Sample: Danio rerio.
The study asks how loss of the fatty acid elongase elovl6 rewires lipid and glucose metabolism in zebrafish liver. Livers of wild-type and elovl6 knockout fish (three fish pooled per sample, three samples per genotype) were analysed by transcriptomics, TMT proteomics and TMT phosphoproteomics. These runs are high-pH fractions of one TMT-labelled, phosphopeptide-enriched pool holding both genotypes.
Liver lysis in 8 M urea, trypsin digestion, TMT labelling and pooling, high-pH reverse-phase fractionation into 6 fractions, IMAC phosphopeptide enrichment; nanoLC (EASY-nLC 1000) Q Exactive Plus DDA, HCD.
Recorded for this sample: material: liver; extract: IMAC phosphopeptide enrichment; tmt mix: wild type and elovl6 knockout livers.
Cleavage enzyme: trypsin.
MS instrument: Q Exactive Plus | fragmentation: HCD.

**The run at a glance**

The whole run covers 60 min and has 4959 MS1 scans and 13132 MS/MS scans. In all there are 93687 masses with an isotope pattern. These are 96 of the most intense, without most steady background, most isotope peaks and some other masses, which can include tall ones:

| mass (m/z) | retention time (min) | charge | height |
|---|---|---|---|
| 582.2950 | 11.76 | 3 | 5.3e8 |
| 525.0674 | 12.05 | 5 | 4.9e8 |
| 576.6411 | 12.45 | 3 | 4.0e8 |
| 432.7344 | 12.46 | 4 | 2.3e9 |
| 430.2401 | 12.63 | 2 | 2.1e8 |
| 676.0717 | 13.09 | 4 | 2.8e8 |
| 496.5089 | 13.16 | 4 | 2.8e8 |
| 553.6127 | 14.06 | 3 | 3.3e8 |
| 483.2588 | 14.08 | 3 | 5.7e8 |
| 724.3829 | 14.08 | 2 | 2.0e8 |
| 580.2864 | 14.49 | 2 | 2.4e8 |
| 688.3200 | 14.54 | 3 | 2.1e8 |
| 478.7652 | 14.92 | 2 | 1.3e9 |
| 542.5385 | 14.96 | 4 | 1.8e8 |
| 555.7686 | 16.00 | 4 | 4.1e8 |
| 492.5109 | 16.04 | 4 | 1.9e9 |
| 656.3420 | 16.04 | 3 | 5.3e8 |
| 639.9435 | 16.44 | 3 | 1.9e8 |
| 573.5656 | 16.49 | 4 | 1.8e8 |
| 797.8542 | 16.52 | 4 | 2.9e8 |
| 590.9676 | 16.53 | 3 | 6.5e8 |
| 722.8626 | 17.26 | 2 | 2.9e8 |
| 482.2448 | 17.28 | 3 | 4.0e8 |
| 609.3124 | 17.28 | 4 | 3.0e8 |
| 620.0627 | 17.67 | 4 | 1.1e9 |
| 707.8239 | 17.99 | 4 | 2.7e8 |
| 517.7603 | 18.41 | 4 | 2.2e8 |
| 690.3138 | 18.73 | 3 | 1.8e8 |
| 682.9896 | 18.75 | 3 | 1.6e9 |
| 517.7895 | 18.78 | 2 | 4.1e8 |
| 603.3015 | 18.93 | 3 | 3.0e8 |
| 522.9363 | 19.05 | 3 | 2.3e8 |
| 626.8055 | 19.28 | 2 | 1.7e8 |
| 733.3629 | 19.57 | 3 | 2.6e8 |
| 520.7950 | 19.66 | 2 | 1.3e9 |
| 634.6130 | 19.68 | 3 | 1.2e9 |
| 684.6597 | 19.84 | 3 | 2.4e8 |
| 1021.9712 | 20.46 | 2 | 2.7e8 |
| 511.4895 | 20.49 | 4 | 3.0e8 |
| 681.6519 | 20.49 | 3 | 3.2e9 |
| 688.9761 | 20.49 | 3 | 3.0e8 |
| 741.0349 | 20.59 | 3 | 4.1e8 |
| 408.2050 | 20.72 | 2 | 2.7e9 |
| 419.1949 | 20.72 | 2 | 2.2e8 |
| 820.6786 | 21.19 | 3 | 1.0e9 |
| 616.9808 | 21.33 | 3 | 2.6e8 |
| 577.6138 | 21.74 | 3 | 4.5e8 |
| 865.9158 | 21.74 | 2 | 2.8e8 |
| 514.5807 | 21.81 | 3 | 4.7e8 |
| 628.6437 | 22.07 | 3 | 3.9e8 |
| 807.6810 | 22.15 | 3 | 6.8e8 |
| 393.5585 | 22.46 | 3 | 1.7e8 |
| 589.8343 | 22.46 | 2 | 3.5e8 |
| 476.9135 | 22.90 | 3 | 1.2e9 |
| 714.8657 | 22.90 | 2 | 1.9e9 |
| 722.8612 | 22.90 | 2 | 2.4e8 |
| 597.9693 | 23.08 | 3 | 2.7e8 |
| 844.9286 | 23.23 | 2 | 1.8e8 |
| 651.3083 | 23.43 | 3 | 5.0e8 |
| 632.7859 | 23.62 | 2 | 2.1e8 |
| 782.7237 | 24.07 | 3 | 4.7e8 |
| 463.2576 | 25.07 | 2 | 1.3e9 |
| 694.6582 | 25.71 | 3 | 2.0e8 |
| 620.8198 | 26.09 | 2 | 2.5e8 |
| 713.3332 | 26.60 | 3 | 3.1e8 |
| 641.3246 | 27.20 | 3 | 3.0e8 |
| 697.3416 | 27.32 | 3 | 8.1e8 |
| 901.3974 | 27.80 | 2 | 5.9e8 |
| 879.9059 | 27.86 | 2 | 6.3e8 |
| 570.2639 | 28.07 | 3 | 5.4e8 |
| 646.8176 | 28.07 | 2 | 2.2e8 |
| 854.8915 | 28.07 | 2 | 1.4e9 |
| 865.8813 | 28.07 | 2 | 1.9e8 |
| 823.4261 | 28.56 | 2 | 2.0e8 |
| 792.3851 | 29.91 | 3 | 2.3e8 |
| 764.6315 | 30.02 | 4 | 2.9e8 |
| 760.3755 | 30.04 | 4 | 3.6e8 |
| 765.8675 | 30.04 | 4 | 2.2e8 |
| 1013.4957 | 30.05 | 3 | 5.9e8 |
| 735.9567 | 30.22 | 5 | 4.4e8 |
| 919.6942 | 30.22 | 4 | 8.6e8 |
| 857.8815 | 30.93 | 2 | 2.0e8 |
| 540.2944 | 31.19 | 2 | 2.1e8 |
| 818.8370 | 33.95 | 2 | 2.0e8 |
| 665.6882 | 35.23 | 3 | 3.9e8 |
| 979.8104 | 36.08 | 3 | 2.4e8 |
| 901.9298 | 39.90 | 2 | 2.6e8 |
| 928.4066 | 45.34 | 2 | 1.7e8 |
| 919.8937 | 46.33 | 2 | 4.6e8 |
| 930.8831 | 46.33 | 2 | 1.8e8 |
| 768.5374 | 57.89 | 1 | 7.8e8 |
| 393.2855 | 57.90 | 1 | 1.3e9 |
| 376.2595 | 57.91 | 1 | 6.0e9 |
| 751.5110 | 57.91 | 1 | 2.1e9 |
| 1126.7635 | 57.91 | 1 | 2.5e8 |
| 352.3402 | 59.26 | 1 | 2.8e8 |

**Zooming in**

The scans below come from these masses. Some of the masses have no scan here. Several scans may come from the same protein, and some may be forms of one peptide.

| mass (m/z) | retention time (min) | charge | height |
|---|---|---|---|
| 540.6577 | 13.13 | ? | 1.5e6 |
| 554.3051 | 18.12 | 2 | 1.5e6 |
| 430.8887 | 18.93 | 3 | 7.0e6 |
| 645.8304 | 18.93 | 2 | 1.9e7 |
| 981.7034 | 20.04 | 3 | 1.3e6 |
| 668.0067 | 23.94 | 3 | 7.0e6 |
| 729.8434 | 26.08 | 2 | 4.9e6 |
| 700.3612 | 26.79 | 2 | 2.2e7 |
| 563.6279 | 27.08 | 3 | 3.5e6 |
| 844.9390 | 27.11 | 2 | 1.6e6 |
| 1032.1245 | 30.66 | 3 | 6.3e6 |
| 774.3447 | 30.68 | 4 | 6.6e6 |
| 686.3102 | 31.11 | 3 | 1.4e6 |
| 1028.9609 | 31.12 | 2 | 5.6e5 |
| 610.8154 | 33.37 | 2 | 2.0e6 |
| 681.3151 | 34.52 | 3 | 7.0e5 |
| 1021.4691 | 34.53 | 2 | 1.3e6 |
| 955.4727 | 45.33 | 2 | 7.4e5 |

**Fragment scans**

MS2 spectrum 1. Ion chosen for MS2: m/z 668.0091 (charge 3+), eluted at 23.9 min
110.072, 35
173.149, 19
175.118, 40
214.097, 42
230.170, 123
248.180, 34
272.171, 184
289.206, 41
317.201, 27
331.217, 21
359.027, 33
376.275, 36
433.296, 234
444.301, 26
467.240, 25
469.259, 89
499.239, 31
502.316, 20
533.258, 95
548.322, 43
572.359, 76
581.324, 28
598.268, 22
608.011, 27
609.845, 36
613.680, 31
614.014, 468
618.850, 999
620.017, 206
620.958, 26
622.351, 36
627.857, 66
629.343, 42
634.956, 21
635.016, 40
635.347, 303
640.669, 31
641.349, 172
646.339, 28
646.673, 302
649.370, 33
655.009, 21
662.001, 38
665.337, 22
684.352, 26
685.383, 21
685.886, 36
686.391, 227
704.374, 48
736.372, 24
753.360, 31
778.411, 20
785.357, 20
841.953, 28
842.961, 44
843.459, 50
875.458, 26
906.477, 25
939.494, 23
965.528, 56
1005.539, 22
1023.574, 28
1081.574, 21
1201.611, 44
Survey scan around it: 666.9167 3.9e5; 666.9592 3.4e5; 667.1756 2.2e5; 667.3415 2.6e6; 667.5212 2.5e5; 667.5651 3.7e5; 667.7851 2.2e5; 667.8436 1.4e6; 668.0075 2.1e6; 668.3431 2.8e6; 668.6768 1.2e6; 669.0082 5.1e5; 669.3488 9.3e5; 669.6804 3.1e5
Candidates: unidentified

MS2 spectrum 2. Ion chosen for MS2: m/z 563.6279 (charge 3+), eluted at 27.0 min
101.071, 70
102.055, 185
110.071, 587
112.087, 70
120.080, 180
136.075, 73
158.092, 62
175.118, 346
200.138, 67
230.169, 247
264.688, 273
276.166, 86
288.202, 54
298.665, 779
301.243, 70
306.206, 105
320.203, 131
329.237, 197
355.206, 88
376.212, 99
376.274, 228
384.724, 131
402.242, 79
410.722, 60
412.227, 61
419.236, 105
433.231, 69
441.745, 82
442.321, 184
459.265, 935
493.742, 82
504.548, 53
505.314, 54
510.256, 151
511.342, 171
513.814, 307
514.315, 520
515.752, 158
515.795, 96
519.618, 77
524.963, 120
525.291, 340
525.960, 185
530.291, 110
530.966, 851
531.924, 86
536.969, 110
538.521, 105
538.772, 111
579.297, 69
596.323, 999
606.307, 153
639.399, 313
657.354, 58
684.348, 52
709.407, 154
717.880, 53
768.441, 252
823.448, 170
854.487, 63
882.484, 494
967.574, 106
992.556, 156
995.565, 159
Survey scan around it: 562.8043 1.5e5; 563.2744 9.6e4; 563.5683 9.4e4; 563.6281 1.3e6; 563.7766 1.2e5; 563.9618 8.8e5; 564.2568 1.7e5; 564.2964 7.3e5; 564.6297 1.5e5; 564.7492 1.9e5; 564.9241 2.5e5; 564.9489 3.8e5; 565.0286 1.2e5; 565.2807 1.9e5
Candidates:
1. (tmt)-VLS(ph)QENIHGNIR (almost certain)
Source protein: Uncharacterized protein cracdla isoform X1 (cracdla, A0AC58GFR4)
Assigned peaks: 101.071 [imm Q]; 102.055 [imm E]; 110.071 [imm H]; 112.087 [imm R-17]; 158.092 [y1-17]; 175.118 [y1]; 230.169 [cleaved tag]; 288.202 [y2]; 298.665 [y5^2]; 301.243 [a1]; 329.237 [b1]; 355.206 [y6^2]; 402.242 [y3]; 412.227 [y7^2]; 442.321 [b2]; 459.265 [y4]; 511.342 [b3-98]; 530.966 [prec-98^3]; 579.297 [y5-17]; 596.323 [y5]; 639.399 [b4-98]; 709.407 [y6]; 768.441 [b5-98]; 823.448 [y7]; 882.484 [b6-98]; 995.565 [b7-98]

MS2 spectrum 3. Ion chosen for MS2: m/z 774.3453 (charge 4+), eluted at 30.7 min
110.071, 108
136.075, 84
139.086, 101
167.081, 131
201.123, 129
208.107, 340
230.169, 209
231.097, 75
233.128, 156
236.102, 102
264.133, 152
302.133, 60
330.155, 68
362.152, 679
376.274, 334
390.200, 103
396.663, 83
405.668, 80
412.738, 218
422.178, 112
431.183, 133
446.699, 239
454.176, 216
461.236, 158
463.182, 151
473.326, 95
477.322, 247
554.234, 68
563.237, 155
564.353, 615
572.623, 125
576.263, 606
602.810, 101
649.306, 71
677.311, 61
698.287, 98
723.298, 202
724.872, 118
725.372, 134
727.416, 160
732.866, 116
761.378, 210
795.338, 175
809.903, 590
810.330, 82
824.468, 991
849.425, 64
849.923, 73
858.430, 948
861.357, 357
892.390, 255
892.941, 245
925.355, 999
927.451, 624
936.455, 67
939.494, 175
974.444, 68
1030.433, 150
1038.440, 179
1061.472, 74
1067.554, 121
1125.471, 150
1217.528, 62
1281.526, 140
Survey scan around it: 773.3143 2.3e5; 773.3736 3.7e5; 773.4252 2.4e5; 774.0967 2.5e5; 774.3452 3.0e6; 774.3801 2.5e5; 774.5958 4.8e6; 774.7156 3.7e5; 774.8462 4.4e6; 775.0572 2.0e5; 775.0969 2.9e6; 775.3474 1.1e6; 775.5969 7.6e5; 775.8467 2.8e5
Candidates:
1. (tmt)-C(cam)ADM(ox)SDLSSS(ph)PPGPYHQDPYSTK(tmt) (highly likely)
2. (tmt)-C(cam)ADM(ox)SDLSS(ph)SPPGPYHQDPYSTK(tmt) (less likely)
Source protein: 5'-AMP-activated protein kinase subunit beta-1b isoform X1 (prkab1b, A0AC58G692)
Assigned peaks for the first candidate: 110.071 [imm H]; 136.075 [imm Y]; 201.123 [internal LS]; 230.169 [cleaved tag]; 376.274 [y1]; 390.200 [b1]; 412.738 [y5^2]; 461.236 [b2]; 463.182 [internal M(ox)SDL]; 477.322 [y2]; 564.353 [y3]; 572.623 [y13^3]; 576.263 [b3]; 602.810 [y8^2]; 649.306 [internal PPGPYH]; 723.298 [b4]; 727.416 [y4]; 732.866 [y10^2]; 761.378 [y11^2]; 809.903 [y12^2]; 810.330 [b5]; 824.468 [y5]; 849.425 [y13-18^2]; 849.923 [y13-17^2]; 858.430 [y13^2]; 861.357 [b6-64]; 892.941 [y14-98^2]; 925.355 [b6]; 936.455 [y15-98^2]; 939.494 [y6]; 974.444 [b7-64]; 1038.440 [b7]; 1061.472 [b8-64]; 1067.554 [y7]; 1125.471 [b8]; 1281.526 [b10-98]

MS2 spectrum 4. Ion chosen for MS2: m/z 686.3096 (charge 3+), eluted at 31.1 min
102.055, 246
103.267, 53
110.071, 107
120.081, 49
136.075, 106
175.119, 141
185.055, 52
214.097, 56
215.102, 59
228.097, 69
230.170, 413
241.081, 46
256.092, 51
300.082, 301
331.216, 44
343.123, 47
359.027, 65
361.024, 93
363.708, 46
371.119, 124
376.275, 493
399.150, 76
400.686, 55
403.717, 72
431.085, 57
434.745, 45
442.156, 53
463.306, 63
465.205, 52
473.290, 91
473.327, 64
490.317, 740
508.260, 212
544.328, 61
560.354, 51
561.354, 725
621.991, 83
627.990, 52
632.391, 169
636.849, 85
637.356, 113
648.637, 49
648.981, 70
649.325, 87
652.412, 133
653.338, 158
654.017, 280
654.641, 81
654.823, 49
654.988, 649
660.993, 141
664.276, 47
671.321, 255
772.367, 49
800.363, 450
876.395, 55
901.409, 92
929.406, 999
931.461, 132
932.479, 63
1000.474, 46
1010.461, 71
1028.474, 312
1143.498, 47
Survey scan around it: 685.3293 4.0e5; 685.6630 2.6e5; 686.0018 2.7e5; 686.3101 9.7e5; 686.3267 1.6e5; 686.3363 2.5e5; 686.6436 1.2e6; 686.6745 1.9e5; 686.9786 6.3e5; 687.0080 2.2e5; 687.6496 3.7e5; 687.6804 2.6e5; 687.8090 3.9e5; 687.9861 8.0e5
Candidates:
1. (tmt)-YDYEEVDS(ph)DAANK(tmt) (almost certain)
Source protein: Phosphoglucomutase-1 (pgm1, Q7SXW7)
Assigned peaks: 102.055 [imm E]; 136.075 [imm Y]; 215.102 [internal VD]; 230.170 [cleaved tag]; 376.275 [y1]; 473.290 [y2-17]; 490.317 [y2]; 508.260 [b2]; 544.328 [y3-17]; 561.354 [y3]; 632.391 [y4]; 671.321 [b3]; 772.367 [a4]; 800.363 [b4]; 901.409 [a5]; 929.406 [b5]; 931.461 [y7-98]; 1000.474 [a6]; 1010.461 [b6-18]; 1028.474 [b6]; 1143.498 [b7]

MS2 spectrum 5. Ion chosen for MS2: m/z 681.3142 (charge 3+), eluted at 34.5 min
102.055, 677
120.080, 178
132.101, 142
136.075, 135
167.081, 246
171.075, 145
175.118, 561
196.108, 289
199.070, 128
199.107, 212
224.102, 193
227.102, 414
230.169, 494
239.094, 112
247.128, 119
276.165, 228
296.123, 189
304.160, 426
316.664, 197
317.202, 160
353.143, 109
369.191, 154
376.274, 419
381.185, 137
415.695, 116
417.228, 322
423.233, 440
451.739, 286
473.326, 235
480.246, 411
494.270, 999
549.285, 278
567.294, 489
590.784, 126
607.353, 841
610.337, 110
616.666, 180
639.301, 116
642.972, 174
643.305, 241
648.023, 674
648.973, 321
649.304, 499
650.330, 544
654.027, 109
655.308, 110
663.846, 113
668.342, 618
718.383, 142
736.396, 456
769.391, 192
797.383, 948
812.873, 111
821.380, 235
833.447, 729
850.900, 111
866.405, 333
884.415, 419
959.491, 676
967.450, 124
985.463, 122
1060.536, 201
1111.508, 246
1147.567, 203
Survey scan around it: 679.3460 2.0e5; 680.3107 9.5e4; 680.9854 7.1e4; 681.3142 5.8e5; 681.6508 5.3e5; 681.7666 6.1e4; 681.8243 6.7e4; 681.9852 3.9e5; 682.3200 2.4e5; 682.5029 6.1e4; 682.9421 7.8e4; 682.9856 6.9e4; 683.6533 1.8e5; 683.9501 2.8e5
Candidates:
1. (tmt)-SYSTESTGS(ph)PEIAFTR (almost certain)
Source protein: Protein furry homolog-like isoform X1 (fryl, A0AC58I3F5)
Assigned peaks: 102.055 [imm E]; 120.080 [imm F]; 136.075 [imm Y]; 175.118 [y1]; 199.107 [internal PE-28]; 227.102 [internal PE]; 230.169 [cleaved tag]; 276.165 [y2]; 317.202 [b1]; 417.228 [y7^2]; 423.233 [y3]; 451.739 [y8-98^2]; 480.246 [y9-98^2]; 494.270 [y4]; 549.285 [b3-18]; 567.294 [b3]; 607.353 [y5]; 650.330 [b4-18]; 668.342 [b4]; 718.383 [y6-18]; 736.396 [y6]; 769.391 [a5]; 797.383 [b5]; 833.447 [y7]; 866.405 [b6-18]; 884.415 [b6]; 959.491 [y9-98]; 967.450 [b7-18]; 985.463 [b7]; 1060.536 [y10-98]; 1111.508 [b9-98]; 1147.567 [y11-98]

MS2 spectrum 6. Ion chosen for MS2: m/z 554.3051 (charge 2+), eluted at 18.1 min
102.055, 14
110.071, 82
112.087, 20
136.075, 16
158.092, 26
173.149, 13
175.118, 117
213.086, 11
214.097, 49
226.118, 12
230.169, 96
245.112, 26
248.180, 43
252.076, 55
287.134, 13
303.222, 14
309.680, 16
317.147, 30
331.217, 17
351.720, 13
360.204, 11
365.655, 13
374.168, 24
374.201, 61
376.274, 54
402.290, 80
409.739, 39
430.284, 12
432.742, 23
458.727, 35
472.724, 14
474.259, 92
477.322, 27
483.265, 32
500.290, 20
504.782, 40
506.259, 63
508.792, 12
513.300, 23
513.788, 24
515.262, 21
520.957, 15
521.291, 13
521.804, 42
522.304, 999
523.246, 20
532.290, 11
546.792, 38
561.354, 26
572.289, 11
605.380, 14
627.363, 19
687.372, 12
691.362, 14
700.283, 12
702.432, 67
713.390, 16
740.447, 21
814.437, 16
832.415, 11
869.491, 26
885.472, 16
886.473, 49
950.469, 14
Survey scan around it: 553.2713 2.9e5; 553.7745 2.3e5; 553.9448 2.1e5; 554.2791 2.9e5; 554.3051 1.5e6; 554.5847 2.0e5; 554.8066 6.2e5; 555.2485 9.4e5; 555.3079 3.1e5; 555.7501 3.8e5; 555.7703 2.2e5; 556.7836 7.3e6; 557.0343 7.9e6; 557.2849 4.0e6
Candidates:
1. (tmt)-TVM(ox)GGLER (highly likely)
Source protein: Hemoglobin subunit beta-1 (ba1, Q90486) (or a close relative)
Assigned peaks: 102.055 [imm E]; 112.087 [imm R-17]; 158.092 [y1-17]; 175.118 [y1]; 230.169 [cleaved tag]; 287.134 [y2-17]; 303.222 [a1]; 331.217 [b1]; 402.290 [a2]; 430.284 [b2]; 522.304 [prec-64^2]; 627.363 [b5-64]; 691.362 [b5]; 713.390 [y7-64]; 740.447 [b6-64]; 869.491 [b7-64]

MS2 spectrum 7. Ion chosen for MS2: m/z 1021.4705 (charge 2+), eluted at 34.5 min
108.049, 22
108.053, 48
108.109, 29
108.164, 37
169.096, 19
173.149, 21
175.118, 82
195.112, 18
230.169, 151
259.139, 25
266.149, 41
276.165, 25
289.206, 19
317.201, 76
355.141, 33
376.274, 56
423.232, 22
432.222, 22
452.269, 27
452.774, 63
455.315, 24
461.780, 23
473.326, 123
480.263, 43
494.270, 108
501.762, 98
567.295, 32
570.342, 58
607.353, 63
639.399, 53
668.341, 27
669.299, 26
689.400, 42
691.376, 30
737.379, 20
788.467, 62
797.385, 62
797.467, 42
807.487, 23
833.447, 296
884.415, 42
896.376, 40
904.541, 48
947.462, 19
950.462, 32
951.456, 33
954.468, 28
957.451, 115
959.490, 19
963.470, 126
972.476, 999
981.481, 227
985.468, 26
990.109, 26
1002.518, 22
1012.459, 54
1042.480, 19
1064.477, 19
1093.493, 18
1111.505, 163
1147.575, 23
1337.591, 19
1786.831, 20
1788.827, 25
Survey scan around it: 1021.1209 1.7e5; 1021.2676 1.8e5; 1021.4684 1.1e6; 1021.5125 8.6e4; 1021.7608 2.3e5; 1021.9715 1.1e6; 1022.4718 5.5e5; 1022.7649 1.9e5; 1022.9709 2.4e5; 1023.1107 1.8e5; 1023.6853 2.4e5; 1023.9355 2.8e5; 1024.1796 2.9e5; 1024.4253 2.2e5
Same neutral mass as scan 5, in a different charge state and at about the same time. Shared peaks include that scan's b6, b7, y1, y2, y3, y4, y5 and y7.
Candidates:
1. (tmt)-SYSTESTGS(ph)PEIAFTR (almost certain)
Source protein: Protein furry homolog-like isoform X1 (fryl, A0AC58I3F5)
Assigned peaks: 175.118 [y1]; 230.169 [cleaved tag]; 259.139 [y2-17]; 276.165 [y2]; 289.206 [a1]; 317.201 [b1]; 423.232 [y3]; 452.269 [a2]; 480.263 [b2]; 494.270 [y4]; 567.295 [b3]; 607.353 [y5]; 668.341 [b4]; 797.385 [b5]; 833.447 [y7]; 884.415 [b6]; 959.490 [y9-98]; 972.476 [prec-98^2]; 985.468 [b7]; 1012.459 [prec-18^2]; 1042.480 [b8]; 1111.505 [b9-98]; 1147.575 [y11-98]; 1337.591 [b11-98]

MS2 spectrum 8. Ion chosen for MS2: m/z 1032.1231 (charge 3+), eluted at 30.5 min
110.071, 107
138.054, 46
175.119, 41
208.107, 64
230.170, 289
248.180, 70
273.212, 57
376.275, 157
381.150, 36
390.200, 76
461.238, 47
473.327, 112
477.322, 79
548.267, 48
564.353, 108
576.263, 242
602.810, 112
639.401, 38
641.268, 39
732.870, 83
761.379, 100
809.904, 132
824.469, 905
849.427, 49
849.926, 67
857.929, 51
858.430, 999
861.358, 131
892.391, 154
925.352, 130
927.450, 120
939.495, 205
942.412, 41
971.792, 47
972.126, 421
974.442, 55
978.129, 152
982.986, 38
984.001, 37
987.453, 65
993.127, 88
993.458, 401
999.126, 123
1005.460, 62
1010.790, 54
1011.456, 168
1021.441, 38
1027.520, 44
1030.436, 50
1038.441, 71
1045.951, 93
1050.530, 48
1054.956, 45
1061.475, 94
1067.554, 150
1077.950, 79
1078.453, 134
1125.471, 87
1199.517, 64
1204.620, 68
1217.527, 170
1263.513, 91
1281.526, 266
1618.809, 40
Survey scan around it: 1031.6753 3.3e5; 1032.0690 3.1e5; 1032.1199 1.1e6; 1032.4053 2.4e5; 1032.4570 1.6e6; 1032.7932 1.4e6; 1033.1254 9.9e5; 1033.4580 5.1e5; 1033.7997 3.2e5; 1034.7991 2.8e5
Same neutral mass as scan 3, in a different charge state and at about the same time. The peaks in common include scan 3's y5, y6, y7, y8^2, y10^2, y11^2, y12^2 and y13^2.
Candidates:
1. (tmt)-C(cam)ADM(ox)SDLSSS(ph)PPGPYHQDPYSTK(tmt) (more likely than not)
2. (tmt)-C(cam)ADM(ox)SDLSS(ph)SPPGPYHQDPYSTK(tmt) (less likely)
Source protein: 5'-AMP-activated protein kinase subunit beta-1b isoform X1 (prkab1b, A0AC58G692)
Assigned peaks for the first candidate: 110.071 [imm H]; 230.170 [cleaved tag]; 376.275 [y1]; 381.150 [internal HQD]; 390.200 [b1]; 461.238 [b2]; 477.322 [y2]; 548.267 [a3]; 564.353 [y3]; 576.263 [b3]; 602.810 [y8^2]; 641.268 [internal PYHQD]; 732.870 [y10^2]; 761.379 [y11^2]; 809.904 [y12^2]; 824.469 [y5]; 849.427 [y13-18^2]; 849.926 [y13-18^2 M+1]; 858.430 [y13^2]; 861.358 [b6-64]; 925.352 [b6]; 939.495 [y6]; 974.442 [b7-64]; 1010.790 [prec-64^3]; 1038.441 [b7]; 1050.530 [y7-17]; 1061.475 [b8-64]; 1067.554 [y7]; 1125.471 [b8]; 1204.620 [y8]; 1281.526 [b10-98]; 1618.809 [y12]

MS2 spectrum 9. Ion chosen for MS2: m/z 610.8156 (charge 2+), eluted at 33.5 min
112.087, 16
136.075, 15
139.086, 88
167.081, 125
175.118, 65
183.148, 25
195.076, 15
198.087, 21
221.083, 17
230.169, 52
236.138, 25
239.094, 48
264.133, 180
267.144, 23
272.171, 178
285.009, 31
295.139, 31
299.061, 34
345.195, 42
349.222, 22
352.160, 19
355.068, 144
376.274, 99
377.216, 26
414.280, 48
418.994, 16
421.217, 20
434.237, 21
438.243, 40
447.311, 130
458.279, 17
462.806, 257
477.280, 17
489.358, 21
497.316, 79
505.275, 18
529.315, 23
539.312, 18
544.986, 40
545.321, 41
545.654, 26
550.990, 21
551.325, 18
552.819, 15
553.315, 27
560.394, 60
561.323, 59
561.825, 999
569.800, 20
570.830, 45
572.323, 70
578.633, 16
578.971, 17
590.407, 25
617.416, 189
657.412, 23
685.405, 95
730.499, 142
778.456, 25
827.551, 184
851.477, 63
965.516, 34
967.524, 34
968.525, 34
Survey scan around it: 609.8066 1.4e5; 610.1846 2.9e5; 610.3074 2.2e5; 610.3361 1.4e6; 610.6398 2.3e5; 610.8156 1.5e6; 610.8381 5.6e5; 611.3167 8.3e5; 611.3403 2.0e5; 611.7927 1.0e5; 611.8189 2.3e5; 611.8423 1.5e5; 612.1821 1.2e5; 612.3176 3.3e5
Candidates:
1. (tmt)-DLNLPS(ph)PR (highly likely)
Source protein: Si:ch211-194k22.8 (si:ch211-194k22.8, A0ACD6B6Z7)
Assigned peaks: 112.087 [imm R-17]; 175.118 [y1]; 230.169 [cleaved tag]; 272.171 [y2]; 345.195 [b1]; 438.243 [y4-98]; 458.279 [b2]; 551.325 [y5-98]; 561.825 [prec-98^2]; 572.323 [b3]; 657.412 [a4]; 685.405 [b4]; 778.456 [y7-98]; 851.477 [b6-98]

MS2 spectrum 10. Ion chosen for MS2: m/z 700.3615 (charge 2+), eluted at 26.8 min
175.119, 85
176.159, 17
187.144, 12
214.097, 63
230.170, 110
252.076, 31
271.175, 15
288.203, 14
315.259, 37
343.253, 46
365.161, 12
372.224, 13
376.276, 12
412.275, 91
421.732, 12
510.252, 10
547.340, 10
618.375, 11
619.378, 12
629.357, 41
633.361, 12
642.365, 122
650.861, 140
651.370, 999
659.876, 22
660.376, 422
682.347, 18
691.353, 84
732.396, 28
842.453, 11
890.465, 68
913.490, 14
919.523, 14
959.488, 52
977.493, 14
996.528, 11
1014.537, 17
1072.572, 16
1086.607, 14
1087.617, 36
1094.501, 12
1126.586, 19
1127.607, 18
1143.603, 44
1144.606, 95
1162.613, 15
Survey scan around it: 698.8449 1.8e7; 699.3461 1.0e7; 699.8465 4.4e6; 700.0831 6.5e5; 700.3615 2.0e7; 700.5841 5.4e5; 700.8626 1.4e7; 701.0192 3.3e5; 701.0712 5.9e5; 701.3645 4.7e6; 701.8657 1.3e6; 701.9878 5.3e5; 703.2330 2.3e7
Candidates:
1. (tmt)-LS(ph)GTGSAGATIR (almost certain)
Source protein: Phosphoglucomutase-1 (pgm1, Q7SXW7)
Assigned peaks: 175.119 [y1]; 230.170 [cleaved tag]; 271.175 [y2-17]; 288.203 [y2]; 315.259 [a1]; 343.253 [b1]; 372.224 [y3-17]; 412.275 [b2-98]; 510.252 [b2]; 651.370 [prec-98^2]; 691.353 [prec-18^2]; 732.396 [y8]; 842.453 [b8-98]; 890.465 [y10]; 913.490 [b9-98]; 959.488 [y11-98]; 1014.537 [b10-98]; 1094.501 [b10-18]

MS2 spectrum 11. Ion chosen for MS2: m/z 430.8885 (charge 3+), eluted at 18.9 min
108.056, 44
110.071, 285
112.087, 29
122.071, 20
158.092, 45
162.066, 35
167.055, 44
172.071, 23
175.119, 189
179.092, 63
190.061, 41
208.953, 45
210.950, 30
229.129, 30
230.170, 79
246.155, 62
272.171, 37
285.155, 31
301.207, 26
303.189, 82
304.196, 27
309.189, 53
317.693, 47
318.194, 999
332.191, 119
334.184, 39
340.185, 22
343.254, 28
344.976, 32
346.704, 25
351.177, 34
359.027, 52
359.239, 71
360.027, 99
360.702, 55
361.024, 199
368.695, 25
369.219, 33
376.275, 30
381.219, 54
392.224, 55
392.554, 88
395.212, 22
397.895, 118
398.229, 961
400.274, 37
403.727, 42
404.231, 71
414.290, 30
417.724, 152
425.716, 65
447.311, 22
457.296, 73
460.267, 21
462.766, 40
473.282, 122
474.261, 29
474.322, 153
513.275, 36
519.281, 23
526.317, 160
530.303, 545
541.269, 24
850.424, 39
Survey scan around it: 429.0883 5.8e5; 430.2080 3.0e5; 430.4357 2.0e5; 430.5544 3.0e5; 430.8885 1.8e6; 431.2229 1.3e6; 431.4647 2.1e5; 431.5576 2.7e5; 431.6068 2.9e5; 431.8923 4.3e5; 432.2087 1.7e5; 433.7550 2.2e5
Candidates:
1. (tmt)-LGGS(ph)HGNLAR (almost certain)
Source protein: Protein furry homolog-like isoform X1 (fryl, A0AC58I3F5)
Assigned peaks: 110.071 [imm H]; 112.087 [imm R-17]; 158.092 [y1-17]; 172.071 [internal GN]; 175.119 [y1]; 229.129 [y2-17]; 230.170 [cleaved tag]; 246.155 [y2]; 285.155 [internal GNL]; 332.191 [b5-98^2]; 334.184 [y6^2]; 343.254 [b1]; 359.239 [y3]; 360.702 [b6-98^2]; 368.695 [y7-98^2]; 398.229 [prec-98^3]; 400.274 [b2]; 417.724 [b7-98^2]; 425.716 [y9-98^2]; 457.296 [b3]; 473.282 [y4]; 474.261 [b8-98^2]; 513.275 [y5-17]; 526.317 [b4-98]; 530.303 [y5]; 850.424 [y9-98]

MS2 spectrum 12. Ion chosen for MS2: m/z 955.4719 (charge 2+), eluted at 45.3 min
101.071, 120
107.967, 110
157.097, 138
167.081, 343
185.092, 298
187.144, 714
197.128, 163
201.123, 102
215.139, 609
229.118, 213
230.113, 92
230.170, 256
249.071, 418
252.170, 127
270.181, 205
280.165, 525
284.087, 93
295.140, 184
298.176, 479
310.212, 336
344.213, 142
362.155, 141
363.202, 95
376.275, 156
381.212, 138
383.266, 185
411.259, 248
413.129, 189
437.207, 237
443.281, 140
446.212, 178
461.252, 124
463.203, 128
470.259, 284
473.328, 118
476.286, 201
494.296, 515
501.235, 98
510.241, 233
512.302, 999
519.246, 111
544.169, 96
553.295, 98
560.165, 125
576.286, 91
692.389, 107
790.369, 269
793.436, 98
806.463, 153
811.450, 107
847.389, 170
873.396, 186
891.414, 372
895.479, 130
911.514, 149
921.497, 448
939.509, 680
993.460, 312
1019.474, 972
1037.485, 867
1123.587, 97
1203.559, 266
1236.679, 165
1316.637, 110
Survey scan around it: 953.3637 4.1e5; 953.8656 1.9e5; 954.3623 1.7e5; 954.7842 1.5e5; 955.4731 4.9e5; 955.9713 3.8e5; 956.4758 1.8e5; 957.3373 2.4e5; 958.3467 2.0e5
Candidates:
1. (tmt)-NVS(ph)PTTQPSIITIDD (almost certain)
Source protein: DNA 5'-3' helicase (brip1, B7ZDD5)
Assigned peaks: 101.071 [imm Q]; 230.170 [cleaved tag]; 249.071 [y2]; 280.165 [internal PSI-18]; 298.176 [internal PSI]; 344.213 [b1]; 362.155 [y3]; 411.259 [internal PSII]; 443.281 [b2]; 463.203 [y4]; 512.302 [b3-98]; 576.286 [y5]; 790.369 [b5-18]; 811.450 [b6-98]; 891.414 [b6-18]; 939.509 [b7-98]; 1019.474 [b7-18]; 1037.485 [b7]; 1123.587 [b9-98]; 1203.559 [b9-18]; 1236.679 [b10-98]; 1316.637 [b10-18]

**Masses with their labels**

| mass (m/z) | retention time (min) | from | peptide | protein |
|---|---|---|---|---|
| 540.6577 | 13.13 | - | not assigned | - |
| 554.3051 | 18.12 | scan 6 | (tmt)-TVM(ox)GGLER | ba1 (or a close relative) |
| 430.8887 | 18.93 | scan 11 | (tmt)-LGGS(ph)HGNLAR | fryl |
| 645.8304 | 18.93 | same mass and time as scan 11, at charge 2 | (tmt)-LGGS(ph)HGNLAR | fryl |
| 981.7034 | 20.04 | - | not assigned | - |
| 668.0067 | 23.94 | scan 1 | not assigned | - |
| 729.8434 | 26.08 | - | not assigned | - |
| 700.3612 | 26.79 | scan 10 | (tmt)-LS(ph)GTGSAGATIR | pgm1 |
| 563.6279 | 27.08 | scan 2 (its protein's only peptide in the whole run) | (tmt)-VLS(ph)QENIHGNIR | cracdla (rests on one peptide) |
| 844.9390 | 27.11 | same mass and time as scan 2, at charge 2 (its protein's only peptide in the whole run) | (tmt)-VLS(ph)QENIHGNIR | cracdla (rests on one peptide) |
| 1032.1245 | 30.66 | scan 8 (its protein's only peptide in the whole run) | (tmt)-C(cam)ADM(ox)SDLSSS(ph)PPGPYHQDPYSTK(tmt) (site uncertain) | prkab1b (rests on one peptide) |
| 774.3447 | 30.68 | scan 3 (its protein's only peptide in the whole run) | (tmt)-C(cam)ADM(ox)SDLSSS(ph)PPGPYHQDPYSTK(tmt) (site uncertain) | prkab1b (rests on one peptide) |
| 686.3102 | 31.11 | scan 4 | (tmt)-YDYEEVDS(ph)DAANK(tmt) | pgm1 |
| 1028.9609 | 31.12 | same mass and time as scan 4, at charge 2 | (tmt)-YDYEEVDS(ph)DAANK(tmt) | pgm1 |
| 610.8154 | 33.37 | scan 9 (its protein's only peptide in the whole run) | (tmt)-DLNLPS(ph)PR | si:ch211-194k22.8 (rests on one peptide) |
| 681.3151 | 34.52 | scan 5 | (tmt)-SYSTESTGS(ph)PEIAFTR | fryl |
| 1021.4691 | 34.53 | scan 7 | (tmt)-SYSTESTGS(ph)PEIAFTR | fryl |
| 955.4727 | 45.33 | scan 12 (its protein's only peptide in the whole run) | (tmt)-NVS(ph)PTTQPSIITIDD | brip1 (rests on one peptide) |

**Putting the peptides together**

- Scans 4 and 10: 2 peptides of Phosphoglucomutase-1 (pgm1, Q7SXW7). These scans cover residues 427-439 and 503-514 of its 561 residues.
- Scans 5, 7 and 11: 2 peptides of Protein furry homolog-like isoform X1 (fryl, A0AC58I3F5). These scans cover residues 2090-2099 and 2401-2416 of its 3216 residues.